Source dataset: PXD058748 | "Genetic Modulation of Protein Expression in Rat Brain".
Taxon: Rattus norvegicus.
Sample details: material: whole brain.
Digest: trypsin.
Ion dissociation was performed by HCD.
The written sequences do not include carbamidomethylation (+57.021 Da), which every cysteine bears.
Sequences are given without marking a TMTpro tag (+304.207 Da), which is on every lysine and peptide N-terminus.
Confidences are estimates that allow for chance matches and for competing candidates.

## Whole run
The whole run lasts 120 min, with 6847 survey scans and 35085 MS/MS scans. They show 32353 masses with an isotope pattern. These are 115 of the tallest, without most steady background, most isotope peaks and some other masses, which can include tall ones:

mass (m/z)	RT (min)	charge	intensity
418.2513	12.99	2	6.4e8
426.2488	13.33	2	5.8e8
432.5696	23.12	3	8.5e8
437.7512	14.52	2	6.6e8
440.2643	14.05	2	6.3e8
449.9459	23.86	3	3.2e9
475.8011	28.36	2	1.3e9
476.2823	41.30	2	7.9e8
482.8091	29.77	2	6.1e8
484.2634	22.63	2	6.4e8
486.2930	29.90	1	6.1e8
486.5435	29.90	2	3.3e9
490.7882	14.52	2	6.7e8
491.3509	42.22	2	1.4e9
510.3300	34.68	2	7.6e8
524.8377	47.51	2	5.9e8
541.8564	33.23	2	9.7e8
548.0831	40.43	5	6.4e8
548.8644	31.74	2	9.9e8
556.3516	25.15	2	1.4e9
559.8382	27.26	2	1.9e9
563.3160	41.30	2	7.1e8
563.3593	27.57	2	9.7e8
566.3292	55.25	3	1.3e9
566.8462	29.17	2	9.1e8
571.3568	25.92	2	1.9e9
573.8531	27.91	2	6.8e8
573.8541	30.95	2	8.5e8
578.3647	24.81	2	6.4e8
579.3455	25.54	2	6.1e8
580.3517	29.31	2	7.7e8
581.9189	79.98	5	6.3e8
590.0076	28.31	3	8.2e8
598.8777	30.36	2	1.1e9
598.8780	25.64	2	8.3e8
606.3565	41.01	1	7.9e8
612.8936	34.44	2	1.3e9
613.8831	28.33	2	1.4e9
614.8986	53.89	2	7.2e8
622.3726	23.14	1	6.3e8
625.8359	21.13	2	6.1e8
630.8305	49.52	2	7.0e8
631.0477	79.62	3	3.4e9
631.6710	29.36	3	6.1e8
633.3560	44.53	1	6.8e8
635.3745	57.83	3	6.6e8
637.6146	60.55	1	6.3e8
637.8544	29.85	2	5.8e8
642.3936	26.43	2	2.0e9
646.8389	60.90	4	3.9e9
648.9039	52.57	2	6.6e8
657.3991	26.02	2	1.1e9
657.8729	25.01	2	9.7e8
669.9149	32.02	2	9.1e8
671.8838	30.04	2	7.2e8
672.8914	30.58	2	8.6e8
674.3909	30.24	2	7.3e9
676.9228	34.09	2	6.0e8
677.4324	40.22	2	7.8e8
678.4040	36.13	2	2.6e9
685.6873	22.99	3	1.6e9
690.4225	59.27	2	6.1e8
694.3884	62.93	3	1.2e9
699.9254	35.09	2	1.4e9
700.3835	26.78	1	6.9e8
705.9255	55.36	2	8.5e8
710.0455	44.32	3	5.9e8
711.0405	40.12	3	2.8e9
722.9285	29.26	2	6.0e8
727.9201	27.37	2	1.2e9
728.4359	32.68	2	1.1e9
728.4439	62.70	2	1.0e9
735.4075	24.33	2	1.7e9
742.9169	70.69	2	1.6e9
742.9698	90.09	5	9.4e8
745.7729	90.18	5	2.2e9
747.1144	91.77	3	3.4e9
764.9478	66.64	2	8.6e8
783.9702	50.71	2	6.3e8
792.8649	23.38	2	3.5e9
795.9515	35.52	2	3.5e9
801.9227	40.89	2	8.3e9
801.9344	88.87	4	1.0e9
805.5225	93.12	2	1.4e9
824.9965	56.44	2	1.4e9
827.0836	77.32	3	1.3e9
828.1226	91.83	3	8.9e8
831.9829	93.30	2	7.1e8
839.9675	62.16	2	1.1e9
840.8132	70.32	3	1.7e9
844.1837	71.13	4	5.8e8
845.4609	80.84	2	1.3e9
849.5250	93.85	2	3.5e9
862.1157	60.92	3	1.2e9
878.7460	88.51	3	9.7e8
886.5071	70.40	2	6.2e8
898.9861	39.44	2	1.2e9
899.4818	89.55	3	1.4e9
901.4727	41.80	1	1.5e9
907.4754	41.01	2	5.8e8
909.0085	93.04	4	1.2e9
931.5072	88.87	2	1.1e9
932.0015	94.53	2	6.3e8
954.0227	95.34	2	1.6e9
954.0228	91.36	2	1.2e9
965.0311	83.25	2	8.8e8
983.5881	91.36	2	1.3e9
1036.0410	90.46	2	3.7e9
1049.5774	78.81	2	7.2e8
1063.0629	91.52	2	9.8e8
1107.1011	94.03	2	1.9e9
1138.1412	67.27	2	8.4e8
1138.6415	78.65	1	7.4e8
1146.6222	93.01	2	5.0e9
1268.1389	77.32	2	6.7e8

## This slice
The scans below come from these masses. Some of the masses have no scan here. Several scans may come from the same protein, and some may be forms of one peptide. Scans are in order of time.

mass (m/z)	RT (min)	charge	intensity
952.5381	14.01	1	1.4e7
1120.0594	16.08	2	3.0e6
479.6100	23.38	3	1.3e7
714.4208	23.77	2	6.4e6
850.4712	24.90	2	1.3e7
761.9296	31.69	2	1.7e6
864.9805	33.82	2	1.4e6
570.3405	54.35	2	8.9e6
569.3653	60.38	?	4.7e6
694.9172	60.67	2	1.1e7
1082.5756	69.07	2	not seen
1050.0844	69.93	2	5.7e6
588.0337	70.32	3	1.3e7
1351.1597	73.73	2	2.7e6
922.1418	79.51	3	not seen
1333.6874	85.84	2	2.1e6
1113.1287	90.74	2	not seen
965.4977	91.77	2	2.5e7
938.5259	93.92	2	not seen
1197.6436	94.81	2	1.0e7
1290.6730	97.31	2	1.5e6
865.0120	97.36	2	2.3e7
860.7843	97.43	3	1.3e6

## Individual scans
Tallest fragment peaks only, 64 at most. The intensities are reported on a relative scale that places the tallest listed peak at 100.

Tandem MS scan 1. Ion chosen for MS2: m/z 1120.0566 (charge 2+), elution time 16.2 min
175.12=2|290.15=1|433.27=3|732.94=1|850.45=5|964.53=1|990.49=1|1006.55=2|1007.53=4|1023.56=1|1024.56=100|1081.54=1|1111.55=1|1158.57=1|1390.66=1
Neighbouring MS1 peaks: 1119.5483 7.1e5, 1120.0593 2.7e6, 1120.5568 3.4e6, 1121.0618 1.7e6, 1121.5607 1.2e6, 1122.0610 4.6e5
Possible identities:
  QGSSSVSGSPAPSTSGTSTPR	0.90
Labelled peaks:
y1	175.12
b1	433.27
y10	990.49
b9	1081.54
p-NH3^2	1111.55
y12	1158.57

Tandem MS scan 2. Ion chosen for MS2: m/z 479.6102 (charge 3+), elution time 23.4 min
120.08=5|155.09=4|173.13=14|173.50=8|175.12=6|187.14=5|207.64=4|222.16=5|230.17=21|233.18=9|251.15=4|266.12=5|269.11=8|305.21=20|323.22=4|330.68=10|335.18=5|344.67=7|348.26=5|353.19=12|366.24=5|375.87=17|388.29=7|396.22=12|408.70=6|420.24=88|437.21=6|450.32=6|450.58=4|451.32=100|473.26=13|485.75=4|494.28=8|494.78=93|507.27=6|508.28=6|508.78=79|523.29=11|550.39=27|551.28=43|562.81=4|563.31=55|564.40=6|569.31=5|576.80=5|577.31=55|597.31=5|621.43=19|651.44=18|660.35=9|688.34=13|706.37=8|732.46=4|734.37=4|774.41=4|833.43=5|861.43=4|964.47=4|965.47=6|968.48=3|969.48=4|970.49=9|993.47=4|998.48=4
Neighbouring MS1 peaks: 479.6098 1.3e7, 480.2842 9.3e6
Possible identities:
  DMHQGLK	0.98
Labelled peaks:
whole tag	305.21
b3^2	344.67
b4^2	408.70
b1	420.24
b5^2	437.21
y1	451.32
a2	523.29
b2	551.28
y2	564.40
y3	621.43
a3	660.35
b3	688.34
y4-NH3	732.46
b6-NH3	969.48

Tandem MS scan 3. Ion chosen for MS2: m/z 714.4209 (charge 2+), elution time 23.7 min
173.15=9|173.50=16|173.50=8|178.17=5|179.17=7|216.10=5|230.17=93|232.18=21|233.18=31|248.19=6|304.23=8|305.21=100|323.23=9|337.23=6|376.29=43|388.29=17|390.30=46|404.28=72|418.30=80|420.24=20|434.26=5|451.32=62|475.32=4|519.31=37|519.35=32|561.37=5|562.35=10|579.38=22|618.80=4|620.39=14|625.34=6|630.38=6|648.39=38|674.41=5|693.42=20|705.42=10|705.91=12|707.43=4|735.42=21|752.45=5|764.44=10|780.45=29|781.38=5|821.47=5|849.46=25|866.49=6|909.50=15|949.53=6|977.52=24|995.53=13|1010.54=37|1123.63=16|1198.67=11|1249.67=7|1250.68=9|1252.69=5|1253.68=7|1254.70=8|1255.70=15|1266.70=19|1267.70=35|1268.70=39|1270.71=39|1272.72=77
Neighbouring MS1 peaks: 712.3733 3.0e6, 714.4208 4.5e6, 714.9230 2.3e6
Possible identities:
  LTESNQK	0.99
Labelled peaks:
whole tag	305.21
a1	390.30
b1	418.30
y1	451.32
b2	519.35
y2-H2O	561.37
y2-NH3	562.35
y2	579.38
a3	620.39
b3-H2O	630.38
b3	648.39
y3	693.42
p-H2O^2	705.42
p-NH3^2	705.91
a4	707.43
b4	735.42
y4	780.45
a5	821.47
b5	849.46
y5	909.50
a6	949.53
b6	977.52
y6	1010.54

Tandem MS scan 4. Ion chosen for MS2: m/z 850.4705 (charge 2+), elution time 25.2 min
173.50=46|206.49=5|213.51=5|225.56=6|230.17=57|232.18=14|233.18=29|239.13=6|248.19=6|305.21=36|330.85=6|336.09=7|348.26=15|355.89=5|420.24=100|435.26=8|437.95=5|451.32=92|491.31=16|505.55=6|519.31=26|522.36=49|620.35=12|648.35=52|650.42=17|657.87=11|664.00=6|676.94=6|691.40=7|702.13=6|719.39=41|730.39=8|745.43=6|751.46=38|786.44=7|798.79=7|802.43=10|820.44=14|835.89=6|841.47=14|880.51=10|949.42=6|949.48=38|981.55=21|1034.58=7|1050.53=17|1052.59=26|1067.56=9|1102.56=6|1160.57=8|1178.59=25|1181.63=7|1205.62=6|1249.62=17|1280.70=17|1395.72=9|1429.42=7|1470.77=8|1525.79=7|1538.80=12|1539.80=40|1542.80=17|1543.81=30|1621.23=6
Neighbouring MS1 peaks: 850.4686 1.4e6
Possible identities:
  DVEATETQAK	0.99
Labelled peaks:
whole tag	305.21
b1	420.24
y1	451.32
a2	491.31
b2	519.31
y2	522.36
a3	620.35
b3	648.35
y3	650.42
a4	691.40
b4	719.39
y4	751.46
b5-H2O	802.43
b5	820.44
p-H2O^2	841.47
y5	880.51
b6	949.48
y6	981.55
y7-H2O	1034.58
b7	1050.53
y7	1052.59
b8-H2O	1160.57
b8	1178.59
y8	1181.63
b9	1249.62
y9	1280.70

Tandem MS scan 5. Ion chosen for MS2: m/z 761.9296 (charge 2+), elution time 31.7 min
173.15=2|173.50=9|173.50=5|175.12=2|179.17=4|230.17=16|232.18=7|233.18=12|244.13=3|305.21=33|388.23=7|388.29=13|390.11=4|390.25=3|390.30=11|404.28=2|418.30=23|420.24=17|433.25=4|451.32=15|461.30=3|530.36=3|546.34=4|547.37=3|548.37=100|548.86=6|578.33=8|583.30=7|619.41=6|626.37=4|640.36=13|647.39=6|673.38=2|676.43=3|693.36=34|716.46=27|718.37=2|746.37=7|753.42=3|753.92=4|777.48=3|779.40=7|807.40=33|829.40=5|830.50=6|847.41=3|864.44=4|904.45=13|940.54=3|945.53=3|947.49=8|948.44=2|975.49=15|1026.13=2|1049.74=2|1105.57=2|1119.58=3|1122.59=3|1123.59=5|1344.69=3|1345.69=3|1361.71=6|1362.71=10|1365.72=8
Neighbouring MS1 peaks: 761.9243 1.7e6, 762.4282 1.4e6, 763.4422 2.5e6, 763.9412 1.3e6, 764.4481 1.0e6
Possible identities:
  LCDNPAPK	0.99
Labelled peaks:
whole tag	305.21
int(CDN)	390.11
a1	390.30
b1	418.30
y1	451.32
y2-H2O	530.36
y2	548.37
b2	578.33
y3	619.41
b3	693.36
y4	716.46
p-NH3^2	753.42
p-NH3^2+i	753.92
a4	779.40
b4	807.40
y5	830.50
b5	904.45
y6	945.53
a6	947.49
b6	975.49
y7	1105.57

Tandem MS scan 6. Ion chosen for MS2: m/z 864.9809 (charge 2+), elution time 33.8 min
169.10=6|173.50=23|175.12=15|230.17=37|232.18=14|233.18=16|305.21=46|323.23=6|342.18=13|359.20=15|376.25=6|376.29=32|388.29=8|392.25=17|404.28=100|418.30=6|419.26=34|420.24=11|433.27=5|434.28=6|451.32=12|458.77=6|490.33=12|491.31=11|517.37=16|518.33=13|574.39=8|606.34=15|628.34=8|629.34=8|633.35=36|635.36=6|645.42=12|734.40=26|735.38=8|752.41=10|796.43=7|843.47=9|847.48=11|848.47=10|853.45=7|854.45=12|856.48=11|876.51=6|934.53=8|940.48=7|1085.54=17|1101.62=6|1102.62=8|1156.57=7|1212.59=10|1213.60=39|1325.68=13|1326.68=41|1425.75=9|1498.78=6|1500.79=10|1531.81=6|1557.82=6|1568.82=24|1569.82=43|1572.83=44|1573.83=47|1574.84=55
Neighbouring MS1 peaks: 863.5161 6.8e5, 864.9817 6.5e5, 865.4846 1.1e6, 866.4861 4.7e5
Possible identities:
  VLGAGSSGPAPATPSR	0.99
Labelled peaks:
y1	175.12
whole tag	305.21
y3-NH3	342.18
y3	359.20
a1	376.29
b1	404.28
b2	517.37
b3	574.39
y6	628.34
b4	645.42
y8	796.43
y9	853.45
b7	876.51
y10	940.48
b10	1101.62
b10+i	1102.62
y14	1212.59
y15	1325.68

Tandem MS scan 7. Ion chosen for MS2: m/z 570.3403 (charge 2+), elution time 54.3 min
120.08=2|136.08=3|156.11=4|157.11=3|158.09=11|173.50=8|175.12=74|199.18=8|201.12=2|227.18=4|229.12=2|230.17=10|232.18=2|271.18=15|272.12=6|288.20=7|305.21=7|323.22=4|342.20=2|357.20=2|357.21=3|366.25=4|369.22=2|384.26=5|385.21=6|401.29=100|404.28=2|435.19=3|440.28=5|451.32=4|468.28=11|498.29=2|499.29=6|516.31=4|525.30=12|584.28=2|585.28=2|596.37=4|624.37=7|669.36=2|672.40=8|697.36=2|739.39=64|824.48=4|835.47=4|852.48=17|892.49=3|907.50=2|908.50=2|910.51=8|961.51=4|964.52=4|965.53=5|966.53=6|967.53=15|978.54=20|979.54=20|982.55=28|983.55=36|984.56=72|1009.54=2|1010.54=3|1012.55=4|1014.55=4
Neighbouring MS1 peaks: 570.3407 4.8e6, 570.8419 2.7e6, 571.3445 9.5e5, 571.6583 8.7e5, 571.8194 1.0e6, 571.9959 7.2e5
Possible identities:
  YGVDLIR	0.99
Labelled peaks:
imm(Y)	136.08
y1-H2O	157.11
y1-NH3	158.09
y1	175.12
int(LI-CO)	199.18
int(DL-CO)	201.12
int(LI)	227.18
int(DL)	229.12
y2-NH3	271.18
int(GVD)	272.12
y2	288.20
whole tag	305.21
int(DLI)	342.20
y3-NH3	384.26
int(GVDL)	385.21
y3	401.29
a1	440.28
b1	468.28
y4-NH3	499.29
y4	516.31
b2	525.30
a3	596.37
b3	624.37
y6	672.40
b4	739.39
a5	824.48
b5	852.48

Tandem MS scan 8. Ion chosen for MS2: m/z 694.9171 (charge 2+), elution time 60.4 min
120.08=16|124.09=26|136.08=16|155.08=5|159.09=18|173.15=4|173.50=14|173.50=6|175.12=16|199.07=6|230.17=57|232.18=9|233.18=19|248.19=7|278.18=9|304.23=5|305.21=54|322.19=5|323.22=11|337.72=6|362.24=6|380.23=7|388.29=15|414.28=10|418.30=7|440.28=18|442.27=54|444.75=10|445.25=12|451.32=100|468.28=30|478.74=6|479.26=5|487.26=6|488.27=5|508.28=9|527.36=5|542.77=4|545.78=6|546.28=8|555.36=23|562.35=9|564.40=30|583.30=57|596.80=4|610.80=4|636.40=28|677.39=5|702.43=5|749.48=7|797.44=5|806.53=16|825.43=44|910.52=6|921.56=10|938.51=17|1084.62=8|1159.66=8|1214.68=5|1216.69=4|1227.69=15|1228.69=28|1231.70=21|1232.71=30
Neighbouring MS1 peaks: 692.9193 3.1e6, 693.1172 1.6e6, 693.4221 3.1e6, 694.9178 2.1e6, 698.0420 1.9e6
Possible identities:
  GMFAGGLK	0.30
Labelled peaks:
imm(F)	120.08
whole tag	305.21
b1	362.24
y1	451.32
y2	564.40
y5	749.48
b6	825.43
a7	910.52
b7	938.51

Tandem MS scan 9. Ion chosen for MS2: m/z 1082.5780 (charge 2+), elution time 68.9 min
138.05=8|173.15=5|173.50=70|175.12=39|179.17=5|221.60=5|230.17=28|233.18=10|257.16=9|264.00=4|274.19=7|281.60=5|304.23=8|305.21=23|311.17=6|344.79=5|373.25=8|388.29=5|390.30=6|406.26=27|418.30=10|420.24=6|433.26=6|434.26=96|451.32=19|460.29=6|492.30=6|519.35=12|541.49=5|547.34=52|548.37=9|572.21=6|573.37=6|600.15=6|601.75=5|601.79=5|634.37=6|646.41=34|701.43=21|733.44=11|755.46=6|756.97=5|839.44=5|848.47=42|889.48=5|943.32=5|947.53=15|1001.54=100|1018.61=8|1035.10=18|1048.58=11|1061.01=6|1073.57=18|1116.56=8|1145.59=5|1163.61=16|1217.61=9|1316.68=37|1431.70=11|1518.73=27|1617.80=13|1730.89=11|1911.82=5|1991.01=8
Possible identities:
  EIVSDVTDGNEQLSVVR	0.99
Labelled peaks:
y1	175.12
y2-NH3	257.16
y2	274.19
whole tag	305.21
y3	373.25
a1	406.26
b1	434.26
y4	460.29
a2	519.35
b2	547.34
y5	573.37
b3	646.41
y6	701.43
b4	733.44
b5	848.47
b6	947.53
y9	1001.54
b7	1048.58
p-H2O^2	1073.57
y10	1116.56
b8	1163.61
y11	1217.61
y12	1316.68
y13	1431.70
y14	1518.73
y15	1617.80
y16	1730.89

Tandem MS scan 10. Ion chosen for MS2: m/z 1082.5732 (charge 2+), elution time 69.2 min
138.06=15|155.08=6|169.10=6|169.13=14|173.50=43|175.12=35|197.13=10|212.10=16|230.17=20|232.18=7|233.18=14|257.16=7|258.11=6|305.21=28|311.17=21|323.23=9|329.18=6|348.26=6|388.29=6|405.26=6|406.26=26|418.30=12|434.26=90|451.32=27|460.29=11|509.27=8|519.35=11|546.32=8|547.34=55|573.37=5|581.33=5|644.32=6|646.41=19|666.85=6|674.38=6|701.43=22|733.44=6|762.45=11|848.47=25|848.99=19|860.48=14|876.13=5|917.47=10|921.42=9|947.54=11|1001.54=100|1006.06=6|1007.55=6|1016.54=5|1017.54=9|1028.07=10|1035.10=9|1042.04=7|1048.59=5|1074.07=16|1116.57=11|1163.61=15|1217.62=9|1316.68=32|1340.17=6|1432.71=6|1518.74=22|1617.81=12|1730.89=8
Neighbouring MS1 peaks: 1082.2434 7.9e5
Same precursor as scan 9 and at about the same time. Recurring here: scan 9's y6, y9, y10, y11, y12, y14, y15 and y16.
Possible identities:
  EIVSDVTDGNEQLSVVR	0.99
Labelled peaks:
y1	175.12
y2-NH3	257.16
int(EQ)	258.11
whole tag	305.21
int(QLS-H2O)	311.17
int(QLS)	329.18
a1	406.26
b1	434.26
y4	460.29
a2	519.35
b2	547.34
y5	573.37
b3	646.41
y6	701.43
b4	733.44
b5	848.47
b6	947.54
y9	1001.54
b7	1048.59
p-NH3^2	1074.07
y10	1116.57
b8	1163.61
y11	1217.62
y12	1316.68
y14	1518.74
y15	1617.81
y16	1730.89

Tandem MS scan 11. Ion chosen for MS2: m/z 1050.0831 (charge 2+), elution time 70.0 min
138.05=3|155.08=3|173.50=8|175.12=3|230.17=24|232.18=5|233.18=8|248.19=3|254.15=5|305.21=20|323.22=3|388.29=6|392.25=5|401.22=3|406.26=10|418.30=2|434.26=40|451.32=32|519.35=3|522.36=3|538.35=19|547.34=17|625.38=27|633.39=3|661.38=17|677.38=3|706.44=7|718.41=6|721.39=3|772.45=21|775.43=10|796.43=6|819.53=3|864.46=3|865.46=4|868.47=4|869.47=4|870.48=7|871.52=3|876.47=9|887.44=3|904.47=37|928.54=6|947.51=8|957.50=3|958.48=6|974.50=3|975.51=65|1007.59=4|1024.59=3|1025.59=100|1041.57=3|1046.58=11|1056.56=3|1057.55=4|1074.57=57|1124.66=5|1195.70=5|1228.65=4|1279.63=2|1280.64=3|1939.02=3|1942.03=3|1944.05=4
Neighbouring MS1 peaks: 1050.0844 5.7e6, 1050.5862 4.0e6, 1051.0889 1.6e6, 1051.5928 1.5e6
Possible identities:
  ELNGGEAVPGVFSSK	0.99
Labelled peaks:
int(PG)	155.08
int(VPG)	254.15
whole tag	305.21
int(PGVF)	401.22
a1	406.26
b1	434.26
y1	451.32
a2	519.35
y2	538.35
b2	547.34
y3	625.38
a3	633.39
b3	661.38
b4	718.41
y4	772.45
b5	775.43
y5	871.52
a6	876.47
b6-NH3	887.44
b6	904.47
y6	928.54
a7	947.51
b7-H2O	957.50
b7-NH3	958.48
b7	975.51
y7-H2O	1007.59
y7	1025.59
p-NH3^2	1041.57
a8	1046.58
b8-H2O	1056.56
b8-NH3	1057.55
b8	1074.57
y8	1124.66
y9	1195.70
b10	1228.65

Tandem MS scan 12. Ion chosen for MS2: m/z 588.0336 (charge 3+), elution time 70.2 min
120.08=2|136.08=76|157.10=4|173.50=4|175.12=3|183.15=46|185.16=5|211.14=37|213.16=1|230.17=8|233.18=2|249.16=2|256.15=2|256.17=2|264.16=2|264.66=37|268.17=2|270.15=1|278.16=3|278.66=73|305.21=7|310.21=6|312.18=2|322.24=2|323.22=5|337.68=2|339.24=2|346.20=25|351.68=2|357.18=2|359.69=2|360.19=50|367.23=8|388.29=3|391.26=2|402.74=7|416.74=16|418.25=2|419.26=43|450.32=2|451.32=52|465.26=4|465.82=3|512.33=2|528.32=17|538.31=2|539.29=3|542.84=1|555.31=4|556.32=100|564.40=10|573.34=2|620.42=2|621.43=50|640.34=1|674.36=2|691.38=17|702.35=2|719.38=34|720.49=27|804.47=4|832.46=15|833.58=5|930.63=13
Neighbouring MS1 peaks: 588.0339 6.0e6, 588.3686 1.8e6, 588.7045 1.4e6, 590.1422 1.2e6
Possible identities:
  NHYIPLVGIK	0.99
Labelled peaks:
imm(Y)	136.08
int(VG)	157.10
int(IP-CO)	183.15
int(LV-CO)	185.16
int(IP)	211.14
int(LV)	213.16
b2-NH3^2	270.15
b2^2	278.66
whole tag	305.21
int(PLV)	310.21
b3-NH3^2	351.68
b3^2	360.19
int(PLVG)	367.23
a1	391.26
b4^2	416.74
b1	419.26
y1	451.32
b5^2	465.26
y6^2	465.82
a2	528.32
b2-H2O	538.31
b2-NH3	539.29
b2	556.32
y2	564.40
y3	621.43
a3	691.38
b3-NH3	702.35
b3	719.38
y4	720.49
a4	804.47
b4	832.46
y5	833.58
y6	930.63

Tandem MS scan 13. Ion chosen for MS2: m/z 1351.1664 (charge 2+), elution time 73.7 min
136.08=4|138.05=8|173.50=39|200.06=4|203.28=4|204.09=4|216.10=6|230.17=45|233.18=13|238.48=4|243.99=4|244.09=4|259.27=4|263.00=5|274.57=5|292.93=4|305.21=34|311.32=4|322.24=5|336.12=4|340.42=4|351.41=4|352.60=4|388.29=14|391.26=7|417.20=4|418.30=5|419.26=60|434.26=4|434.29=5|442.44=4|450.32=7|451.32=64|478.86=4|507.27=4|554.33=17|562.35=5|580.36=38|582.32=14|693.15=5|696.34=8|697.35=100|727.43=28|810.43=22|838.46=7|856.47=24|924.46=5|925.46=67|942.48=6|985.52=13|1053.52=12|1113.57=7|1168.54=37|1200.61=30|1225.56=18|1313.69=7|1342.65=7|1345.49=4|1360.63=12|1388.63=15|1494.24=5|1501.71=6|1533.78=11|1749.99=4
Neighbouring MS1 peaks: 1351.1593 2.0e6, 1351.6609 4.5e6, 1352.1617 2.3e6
Possible identities:
  NYDLDQDGYISQEEFEK	0.90
Labelled peaks:
imm(Y)	136.08
int(SQ)	216.10
int(DQ)	244.09
whole tag	305.21
int(DGY)	336.12
a1	391.26
b1	419.26
y1-NH3	434.29
y1	451.32
a2	554.33
y2-H2O	562.35
y2	580.36
b2	582.32
b3	697.35
y3	727.43
b4	810.43
y4-H2O	838.46
y4	856.47
b5	925.46
y5	985.52
b6	1053.52
y6	1113.57
b7	1168.54
y7	1200.61
b8	1225.56
y8	1313.69
p-NH3^2	1342.65
a9	1360.63
b9	1388.63
b10	1501.71
y10	1533.78

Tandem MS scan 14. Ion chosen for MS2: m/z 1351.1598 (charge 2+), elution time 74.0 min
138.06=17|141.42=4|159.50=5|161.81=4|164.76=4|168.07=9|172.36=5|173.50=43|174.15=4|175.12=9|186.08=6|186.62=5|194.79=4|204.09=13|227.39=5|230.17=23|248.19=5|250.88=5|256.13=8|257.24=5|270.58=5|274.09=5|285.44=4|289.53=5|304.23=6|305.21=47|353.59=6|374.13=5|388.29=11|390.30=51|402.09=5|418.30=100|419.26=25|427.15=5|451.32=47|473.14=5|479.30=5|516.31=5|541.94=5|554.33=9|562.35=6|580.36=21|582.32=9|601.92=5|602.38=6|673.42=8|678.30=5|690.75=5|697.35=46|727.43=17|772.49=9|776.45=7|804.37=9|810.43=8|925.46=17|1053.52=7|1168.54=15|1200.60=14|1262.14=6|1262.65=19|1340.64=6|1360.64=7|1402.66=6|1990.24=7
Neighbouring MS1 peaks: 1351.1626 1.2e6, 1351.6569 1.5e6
Same precursor as scan 13 and at about the same time. Recurring here: scan 13's b4, b5, b6, b7, y1, y2, y3 and y7.
Possible identities:
  NYDLDQDGYISQEEFEK	0.99
Labelled peaks:
whole tag	305.21
b1	419.26
y1	451.32
a2	554.33
y2-H2O	562.35
y2	580.36
b2	582.32
b3	697.35
y3	727.43
b4	810.43
b5	925.46
b6	1053.52
b7	1168.54
y7	1200.60

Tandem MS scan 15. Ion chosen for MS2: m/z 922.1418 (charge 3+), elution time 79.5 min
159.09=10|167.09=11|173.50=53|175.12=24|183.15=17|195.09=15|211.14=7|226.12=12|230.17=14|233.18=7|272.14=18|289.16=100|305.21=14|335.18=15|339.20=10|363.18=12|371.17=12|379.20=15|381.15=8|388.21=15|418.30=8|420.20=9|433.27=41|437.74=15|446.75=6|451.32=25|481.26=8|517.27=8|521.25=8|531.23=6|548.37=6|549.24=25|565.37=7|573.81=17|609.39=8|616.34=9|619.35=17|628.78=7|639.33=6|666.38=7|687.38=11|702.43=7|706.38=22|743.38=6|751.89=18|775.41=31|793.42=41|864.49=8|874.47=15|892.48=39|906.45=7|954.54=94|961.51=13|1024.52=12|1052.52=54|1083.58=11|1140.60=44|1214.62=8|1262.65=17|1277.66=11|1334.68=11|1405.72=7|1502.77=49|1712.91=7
Possible identities:
  QWSSVCPLPAGHGEPGIAVLDNR	0.99
Labelled peaks:
imm(W)	159.09
int(GH-CO)	167.09
y1	175.12
int(PL-CO)	183.15
int(GH)	195.09
int(PL)	211.14
int(PAG)	226.12
y2-NH3	272.14
y2	289.16
whole tag	305.21
int(LPAG)	339.20
int(PAGH)	363.18
int(CPL)	371.17
int(GHGE)	381.15
int(PAGHG)	420.20
b1	433.27
y4	517.27
int(PAGHGE)	549.24
y5	616.34
b2	619.35
y12^2	639.33
y6	687.38
b3	706.38
y15^2	751.89
b4-H2O	775.41
b4	793.42
a5	864.49
b5-H2O	874.47
b5	892.48
y9	954.54
a6	1024.52
b6	1052.52
y10	1083.58
y11	1140.60
b8	1262.65
y12	1277.66
y13	1334.68
y14	1405.72
y15	1502.77
y17	1712.91

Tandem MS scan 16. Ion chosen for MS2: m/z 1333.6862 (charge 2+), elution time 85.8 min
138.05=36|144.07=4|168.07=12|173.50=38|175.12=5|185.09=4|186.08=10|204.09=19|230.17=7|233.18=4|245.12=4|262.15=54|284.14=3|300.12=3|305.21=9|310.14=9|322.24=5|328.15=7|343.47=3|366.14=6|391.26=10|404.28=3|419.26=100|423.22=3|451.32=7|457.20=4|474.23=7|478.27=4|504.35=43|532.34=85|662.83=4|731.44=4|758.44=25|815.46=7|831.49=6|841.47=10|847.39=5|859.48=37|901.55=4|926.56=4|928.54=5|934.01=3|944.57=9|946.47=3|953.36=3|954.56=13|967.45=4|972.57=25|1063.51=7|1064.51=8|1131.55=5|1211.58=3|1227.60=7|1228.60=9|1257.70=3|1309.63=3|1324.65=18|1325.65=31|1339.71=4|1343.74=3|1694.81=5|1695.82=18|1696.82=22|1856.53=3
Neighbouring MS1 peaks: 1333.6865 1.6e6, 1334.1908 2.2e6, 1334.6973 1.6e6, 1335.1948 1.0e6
Possible identities:
  NLPETIPWSPPPSVGASGTPDSR	0.99
Labelled peaks:
y1	175.12
int(SP)	185.09
y2-NH3	245.12
y2	262.15
int(PW)	284.14
int(PDS)	300.12
whole tag	305.21
int(PET-H2O)	310.14
int(PET)	328.15
a1	391.26
b1	419.26
y4-NH3	457.20
y4	474.23
int(PPPSV)	478.27
a2	504.35
b2	532.34
y14^2	662.83
b4	758.44
a5	831.49
b5-H2O	841.47
y9	847.39
b5	859.48
a6	944.57
y10	946.47
b6-H2O	954.56
b6	972.57
y13	1227.60
y13+i	1228.60
y14	1324.65
y17	1694.81

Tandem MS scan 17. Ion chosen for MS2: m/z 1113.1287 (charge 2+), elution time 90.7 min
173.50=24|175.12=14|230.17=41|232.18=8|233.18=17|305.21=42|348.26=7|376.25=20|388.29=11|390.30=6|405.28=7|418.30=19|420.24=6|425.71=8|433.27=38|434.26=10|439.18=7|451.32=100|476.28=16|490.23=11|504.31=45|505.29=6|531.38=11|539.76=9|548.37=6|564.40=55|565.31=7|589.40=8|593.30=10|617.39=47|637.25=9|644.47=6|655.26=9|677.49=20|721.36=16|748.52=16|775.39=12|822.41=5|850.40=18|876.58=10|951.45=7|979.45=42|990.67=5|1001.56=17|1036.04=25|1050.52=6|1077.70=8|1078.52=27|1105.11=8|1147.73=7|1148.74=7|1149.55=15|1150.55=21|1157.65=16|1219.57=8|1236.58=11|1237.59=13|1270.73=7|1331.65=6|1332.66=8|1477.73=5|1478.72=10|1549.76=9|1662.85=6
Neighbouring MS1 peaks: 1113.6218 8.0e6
Possible identities:
  QCQEEVASLQAILK	0.99
Labelled peaks:
whole tag	305.21
a1	405.28
b1	433.27
y1	451.32
y2	564.40
a2	565.31
b2	593.30
y3	677.49
b3	721.36
y4	748.52
a4	822.41
b4	850.40
y5	876.58
a5	951.45
b5	979.45
a6	1050.52
b6	1078.52
y8	1147.73
y8+i	1148.74
b7	1149.55
b7+i	1150.55
b8	1236.58
b8+i	1237.59
b9-H2O	1331.65
b9-H2O+i	1332.66
b10	1477.73

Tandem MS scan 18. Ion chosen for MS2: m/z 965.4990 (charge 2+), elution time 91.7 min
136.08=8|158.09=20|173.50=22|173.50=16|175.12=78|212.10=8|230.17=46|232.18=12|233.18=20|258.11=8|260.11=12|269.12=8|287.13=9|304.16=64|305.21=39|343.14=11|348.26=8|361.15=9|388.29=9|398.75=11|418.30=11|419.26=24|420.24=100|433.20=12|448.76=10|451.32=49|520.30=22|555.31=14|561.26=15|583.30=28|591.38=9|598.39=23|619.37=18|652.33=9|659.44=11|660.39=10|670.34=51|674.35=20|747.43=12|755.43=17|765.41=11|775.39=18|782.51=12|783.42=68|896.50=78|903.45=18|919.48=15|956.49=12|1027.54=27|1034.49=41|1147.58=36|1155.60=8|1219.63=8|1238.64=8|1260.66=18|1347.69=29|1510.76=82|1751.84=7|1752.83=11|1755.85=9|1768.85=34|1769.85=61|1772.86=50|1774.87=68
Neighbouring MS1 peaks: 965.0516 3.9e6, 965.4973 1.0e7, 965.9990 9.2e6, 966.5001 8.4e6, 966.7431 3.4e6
Possible identities:
  DYSLIMQTLQEER	0.99
Labelled peaks:
imm(Y)	136.08
y1-NH3	158.09
y1	175.12
int(QE)	258.11
int(MQ)	260.11
y2-NH3	287.13
y2	304.16
whole tag	305.21
int(MQT-H2O)	343.14
int(MQT)	361.15
b1	420.24
y3	433.20
a2	555.31
y4	561.26
b2	583.30
b3-H2O	652.33
b3	670.34
y5	674.35
a4	755.43
b4-H2O	765.41
y6	775.39
b4	783.42
b5	896.50
y7	903.45
p-H2O^2	956.49
b6	1027.54
y8	1034.49
y9	1147.58
b7	1155.60
b8-H2O	1238.64
y10	1260.66
y11	1347.69
y12	1510.76

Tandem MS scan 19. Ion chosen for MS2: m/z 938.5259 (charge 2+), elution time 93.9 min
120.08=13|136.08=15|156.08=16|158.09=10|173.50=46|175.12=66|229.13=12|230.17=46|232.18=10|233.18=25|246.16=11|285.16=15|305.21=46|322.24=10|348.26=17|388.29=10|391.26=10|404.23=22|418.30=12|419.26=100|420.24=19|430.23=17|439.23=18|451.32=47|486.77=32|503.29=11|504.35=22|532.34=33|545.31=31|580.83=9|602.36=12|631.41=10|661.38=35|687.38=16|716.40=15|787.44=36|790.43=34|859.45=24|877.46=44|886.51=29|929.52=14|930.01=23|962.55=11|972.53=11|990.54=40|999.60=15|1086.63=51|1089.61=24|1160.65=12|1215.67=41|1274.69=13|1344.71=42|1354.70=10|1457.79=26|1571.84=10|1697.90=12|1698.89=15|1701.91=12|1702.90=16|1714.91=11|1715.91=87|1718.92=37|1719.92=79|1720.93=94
Possible identities:
  NIEESIVANVVSAAR	0.99
Labelled peaks:
y1-NH3	158.09
y1	175.12
y2-NH3	229.13
y2	246.16
int(VAN)	285.16
whole tag	305.21
a1	391.26
y4	404.23
b1	419.26
y5	503.29
a2	504.35
b2	532.34
y6	602.36
b3	661.38
y7	716.40
y8	787.44
b4	790.43
b5-H2O	859.45
b5	877.46
y9	886.51
p-H2O^2	929.52
p-NH3^2	930.01
a6	962.55
b6-H2O	972.53
b6	990.54
y10	999.60
y11	1086.63
b7	1089.61
b8	1160.65
y12	1215.67
b9	1274.69
y13	1344.71
y14	1457.79

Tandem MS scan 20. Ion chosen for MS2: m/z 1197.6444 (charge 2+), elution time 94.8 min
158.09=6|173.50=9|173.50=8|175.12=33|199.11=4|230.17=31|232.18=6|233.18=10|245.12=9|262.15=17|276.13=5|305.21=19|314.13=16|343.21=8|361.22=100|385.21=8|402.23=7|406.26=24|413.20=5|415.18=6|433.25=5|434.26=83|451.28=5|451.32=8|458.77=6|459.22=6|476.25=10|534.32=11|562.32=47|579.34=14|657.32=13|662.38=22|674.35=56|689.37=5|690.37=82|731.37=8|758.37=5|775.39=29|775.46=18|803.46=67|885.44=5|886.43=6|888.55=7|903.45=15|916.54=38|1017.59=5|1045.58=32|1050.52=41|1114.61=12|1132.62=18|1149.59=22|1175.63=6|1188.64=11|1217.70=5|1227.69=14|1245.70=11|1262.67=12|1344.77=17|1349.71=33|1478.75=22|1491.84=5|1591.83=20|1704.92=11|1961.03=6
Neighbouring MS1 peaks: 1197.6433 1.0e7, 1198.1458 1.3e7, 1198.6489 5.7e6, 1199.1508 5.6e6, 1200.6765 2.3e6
Possible identities:
  EQQLLESLVFQTPTDVSR	0.99
Labelled peaks:
y1-NH3	158.09
y1	175.12
int(TP)	199.11
y2-NH3	245.12
y2	262.15
int(FQ)	276.13
whole tag	305.21
int(PTD)	314.13
y3-H2O	343.21
y3	361.22
a1	406.26
int(PTDV)	413.20
int(TPTD)	415.18
b1	434.26
y4-NH3	459.22
y4	476.25
a2	534.32
b2	562.32
y6-NH3	657.32
a3	662.38
y6	674.35
b3	690.37
y13-NH3^2	731.37
y7-NH3	758.37
y7	775.39
a4	775.46
b4	803.46
y8-H2O	885.44
y8-NH3	886.43
a5	888.55
y8	903.45
b5	916.54
a6	1017.59
b6	1045.58
y9	1050.52
b7-H2O	1114.61
b7	1132.62
y10	1149.59
p-H2O^2	1188.64
a8	1217.70
b8-H2O	1227.69
b8	1245.70
y11	1262.67
b9	1344.77
y12	1349.71
y13	1478.75
b10	1491.84
y14	1591.83
y15	1704.92
y17	1961.03

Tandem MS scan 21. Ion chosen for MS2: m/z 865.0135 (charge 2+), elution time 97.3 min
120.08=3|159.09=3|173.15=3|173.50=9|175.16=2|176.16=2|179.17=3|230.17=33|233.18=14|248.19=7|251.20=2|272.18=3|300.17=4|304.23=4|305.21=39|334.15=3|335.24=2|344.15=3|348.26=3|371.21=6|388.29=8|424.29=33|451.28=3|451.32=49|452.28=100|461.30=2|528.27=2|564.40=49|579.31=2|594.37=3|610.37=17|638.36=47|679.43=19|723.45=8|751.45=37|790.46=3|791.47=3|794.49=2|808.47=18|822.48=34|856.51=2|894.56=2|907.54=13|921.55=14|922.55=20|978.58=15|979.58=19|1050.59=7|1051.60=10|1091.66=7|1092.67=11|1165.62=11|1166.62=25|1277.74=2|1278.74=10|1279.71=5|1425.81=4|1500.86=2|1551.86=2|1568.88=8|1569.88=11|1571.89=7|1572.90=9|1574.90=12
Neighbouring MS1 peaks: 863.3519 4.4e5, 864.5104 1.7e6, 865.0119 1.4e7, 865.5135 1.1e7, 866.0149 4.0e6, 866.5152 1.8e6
Possible identities:
  FWLAVEDLK	0.99
Labelled peaks:
imm(F)	120.08
imm(W)	159.09
int(WL-CO)	272.18
int(WL)	300.17
whole tag	305.21
int(VED)	344.15
int(WLA)	371.21
a1	424.29
y1	451.32
b1	452.28
y2	564.40
a2	610.37
b2	638.36
y3	679.43
a3	723.45
b3	751.45
y4-H2O	790.46
a4	794.49
y4	808.47
b4	822.48
y5	907.54
b5	921.55
y6	978.58
b6	1050.59
y7	1091.66
b7	1165.62
y8	1277.74

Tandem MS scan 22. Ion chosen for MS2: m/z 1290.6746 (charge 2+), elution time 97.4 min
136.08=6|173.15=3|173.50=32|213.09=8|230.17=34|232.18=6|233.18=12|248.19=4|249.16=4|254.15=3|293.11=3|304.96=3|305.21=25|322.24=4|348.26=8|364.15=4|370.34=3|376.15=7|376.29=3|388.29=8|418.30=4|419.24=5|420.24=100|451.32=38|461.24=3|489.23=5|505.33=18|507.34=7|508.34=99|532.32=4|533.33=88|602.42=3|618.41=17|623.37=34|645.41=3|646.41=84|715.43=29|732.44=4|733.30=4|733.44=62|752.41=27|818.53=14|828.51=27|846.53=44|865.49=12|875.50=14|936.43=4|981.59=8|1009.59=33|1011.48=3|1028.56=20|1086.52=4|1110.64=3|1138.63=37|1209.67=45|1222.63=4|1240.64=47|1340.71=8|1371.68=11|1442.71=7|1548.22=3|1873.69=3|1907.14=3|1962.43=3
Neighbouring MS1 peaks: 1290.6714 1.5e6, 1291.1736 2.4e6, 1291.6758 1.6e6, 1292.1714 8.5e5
Possible identities:
  DLISLYEAMPDYLEDGK	0.99
Labelled peaks:
imm(Y)	136.08
int(PD)	213.09
int(YE)	293.11
whole tag	305.21
int(YEA)	364.15
int(PDY)	376.15
b1	420.24
y1	451.32
int(PDYL)	489.23
a2	505.33
y2	508.34
b2	533.33
a3	618.41
y3	623.37
b3	646.41
b4-H2O	715.43
int(PDYLED)	733.30
b4	733.44
y4	752.41
a5	818.53
b5-H2O	828.51
b5	846.53
y5	865.49
a6	981.59
b6	1009.59
y6	1028.56
a7	1110.64
b7	1138.63
b8	1209.67
y8-H2O	1222.63
y8	1240.64
b9	1340.71
y9	1371.68
y10	1442.71

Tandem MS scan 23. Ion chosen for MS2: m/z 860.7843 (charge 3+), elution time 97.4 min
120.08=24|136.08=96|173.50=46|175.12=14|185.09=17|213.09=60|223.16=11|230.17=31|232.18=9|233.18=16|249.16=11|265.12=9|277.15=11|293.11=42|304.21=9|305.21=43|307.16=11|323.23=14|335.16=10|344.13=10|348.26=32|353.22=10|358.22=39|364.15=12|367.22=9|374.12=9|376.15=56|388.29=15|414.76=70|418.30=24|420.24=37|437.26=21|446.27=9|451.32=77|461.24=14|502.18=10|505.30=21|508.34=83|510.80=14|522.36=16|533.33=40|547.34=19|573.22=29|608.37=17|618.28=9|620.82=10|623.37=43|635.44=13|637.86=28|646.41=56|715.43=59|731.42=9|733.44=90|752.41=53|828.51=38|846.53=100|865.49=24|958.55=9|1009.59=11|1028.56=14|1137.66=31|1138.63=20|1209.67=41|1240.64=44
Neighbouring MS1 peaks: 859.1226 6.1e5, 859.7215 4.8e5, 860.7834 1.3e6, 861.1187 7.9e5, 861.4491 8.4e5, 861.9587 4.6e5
Same neutral mass as scan 22, in a different charge state and at about the same time. The peaks in common include that scan's b8, y1, y2, y3, y4, y5, y6 and y8.
Possible identities:
  DLISLYEAMPDYLEDGK	0.99
Labelled peaks:
imm(Y)	136.08
int(PD-CO)	185.09
int(PD)	213.09
int(LY-CO)	249.16
int(YE-CO)	265.12
int(LY)	277.15
int(YE)	293.11
whole tag	305.21
int(MPD)	344.13
int(YEA)	364.15
int(PDY)	376.15
b1	420.24
y1	451.32
y2	508.34
b2	533.33
int(PDYLE)	618.28
y8^2	620.82
y3	623.37
b3	646.41
b4-H2O	715.43
b4	733.44
y4	752.41
b5-H2O	828.51
b5	846.53
y5	865.49
b6	1009.59
y6	1028.56
b7	1138.63
b8	1209.67
y8	1240.64

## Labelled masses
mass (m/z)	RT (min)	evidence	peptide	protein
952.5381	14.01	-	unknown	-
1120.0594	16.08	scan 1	QGSSSVSGSPAPSTSGTSTPR	Cacna1a
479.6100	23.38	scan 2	DMHQGLK	Tmcc1
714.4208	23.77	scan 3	LTESNQK	Pkn1
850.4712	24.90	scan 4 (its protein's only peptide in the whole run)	DVEATETQAK	Tgfbrap1 (rests on one peptide)
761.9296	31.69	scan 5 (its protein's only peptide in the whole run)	LCDNPAPK	Cfp (rests on one peptide)
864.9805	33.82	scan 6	VLGAGSSGPAPATPSR	Eml3
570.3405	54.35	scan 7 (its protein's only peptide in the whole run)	YGVDLIR	Wdr82 (rests on one peptide)
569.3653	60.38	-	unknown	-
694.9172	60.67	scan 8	GMFAGGLK (only a guess)	Klhl22, if the peptide is right
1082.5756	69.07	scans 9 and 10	EIVSDVTDGNEQLSVVR	Eml3
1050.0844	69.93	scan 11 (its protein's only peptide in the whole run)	ELNGGEAVPGVFSSK	Ctdp1 (rests on one peptide)
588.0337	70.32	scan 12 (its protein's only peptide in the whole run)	NHYIPLVGIK	Vcpip1 (rests on one peptide)
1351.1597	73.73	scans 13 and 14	NYDLDQDGYISQEEFEK	Rasgrp1
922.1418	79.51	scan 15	QWSSVCPLPAGHGEPGIAVLDNR	Klhl22
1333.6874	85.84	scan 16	NLPETIPWSPPPSVGASGTPDSR	Pkn1
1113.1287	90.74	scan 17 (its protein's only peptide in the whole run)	QCQEEVASLQAILK	Rabep2 (rests on one peptide)
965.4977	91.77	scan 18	DYSLIMQTLQEER	Tmcc1
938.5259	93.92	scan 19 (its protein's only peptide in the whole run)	NIEESIVANVVSAAR	Synpo2 (rests on one peptide)
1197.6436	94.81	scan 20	EQQLLESLVFQTPTDVSR	Braf
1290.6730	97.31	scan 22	DLISLYEAMPDYLEDGK	Rasgrp1
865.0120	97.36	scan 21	FWLAVEDLK	Rgs7
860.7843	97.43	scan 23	DLISLYEAMPDYLEDGK	Rasgrp1

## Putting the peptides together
- Scans 2 and 18: 2 peptides of Transmembrane and coiled-coil domain family 1 (Tmcc1, D3ZH14). These scans cover residues 364-370 and 530-542 of its 693 residues.
- Scans 3 and 16: 2 peptides of Serine/threonine-protein kinase N1 (Pkn1, Q63433). These scans cover residues 260-266 and 338-360 of its 946 residues.
- Scans 6, 9 and 10: 2 peptides of Echinoderm microtubule-associated protein-like 3 (Eml3, D4A4R1). These scans cover residues 672-688 and 870-885 of its 897 residues.
- Scans 13, 14, 22 and 23: 2 peptides of RAS guanyl-releasing protein 1 (Rasgrp1, Q9R1K8). These scans cover residues 361-377 and 481-497 of its 795 residues.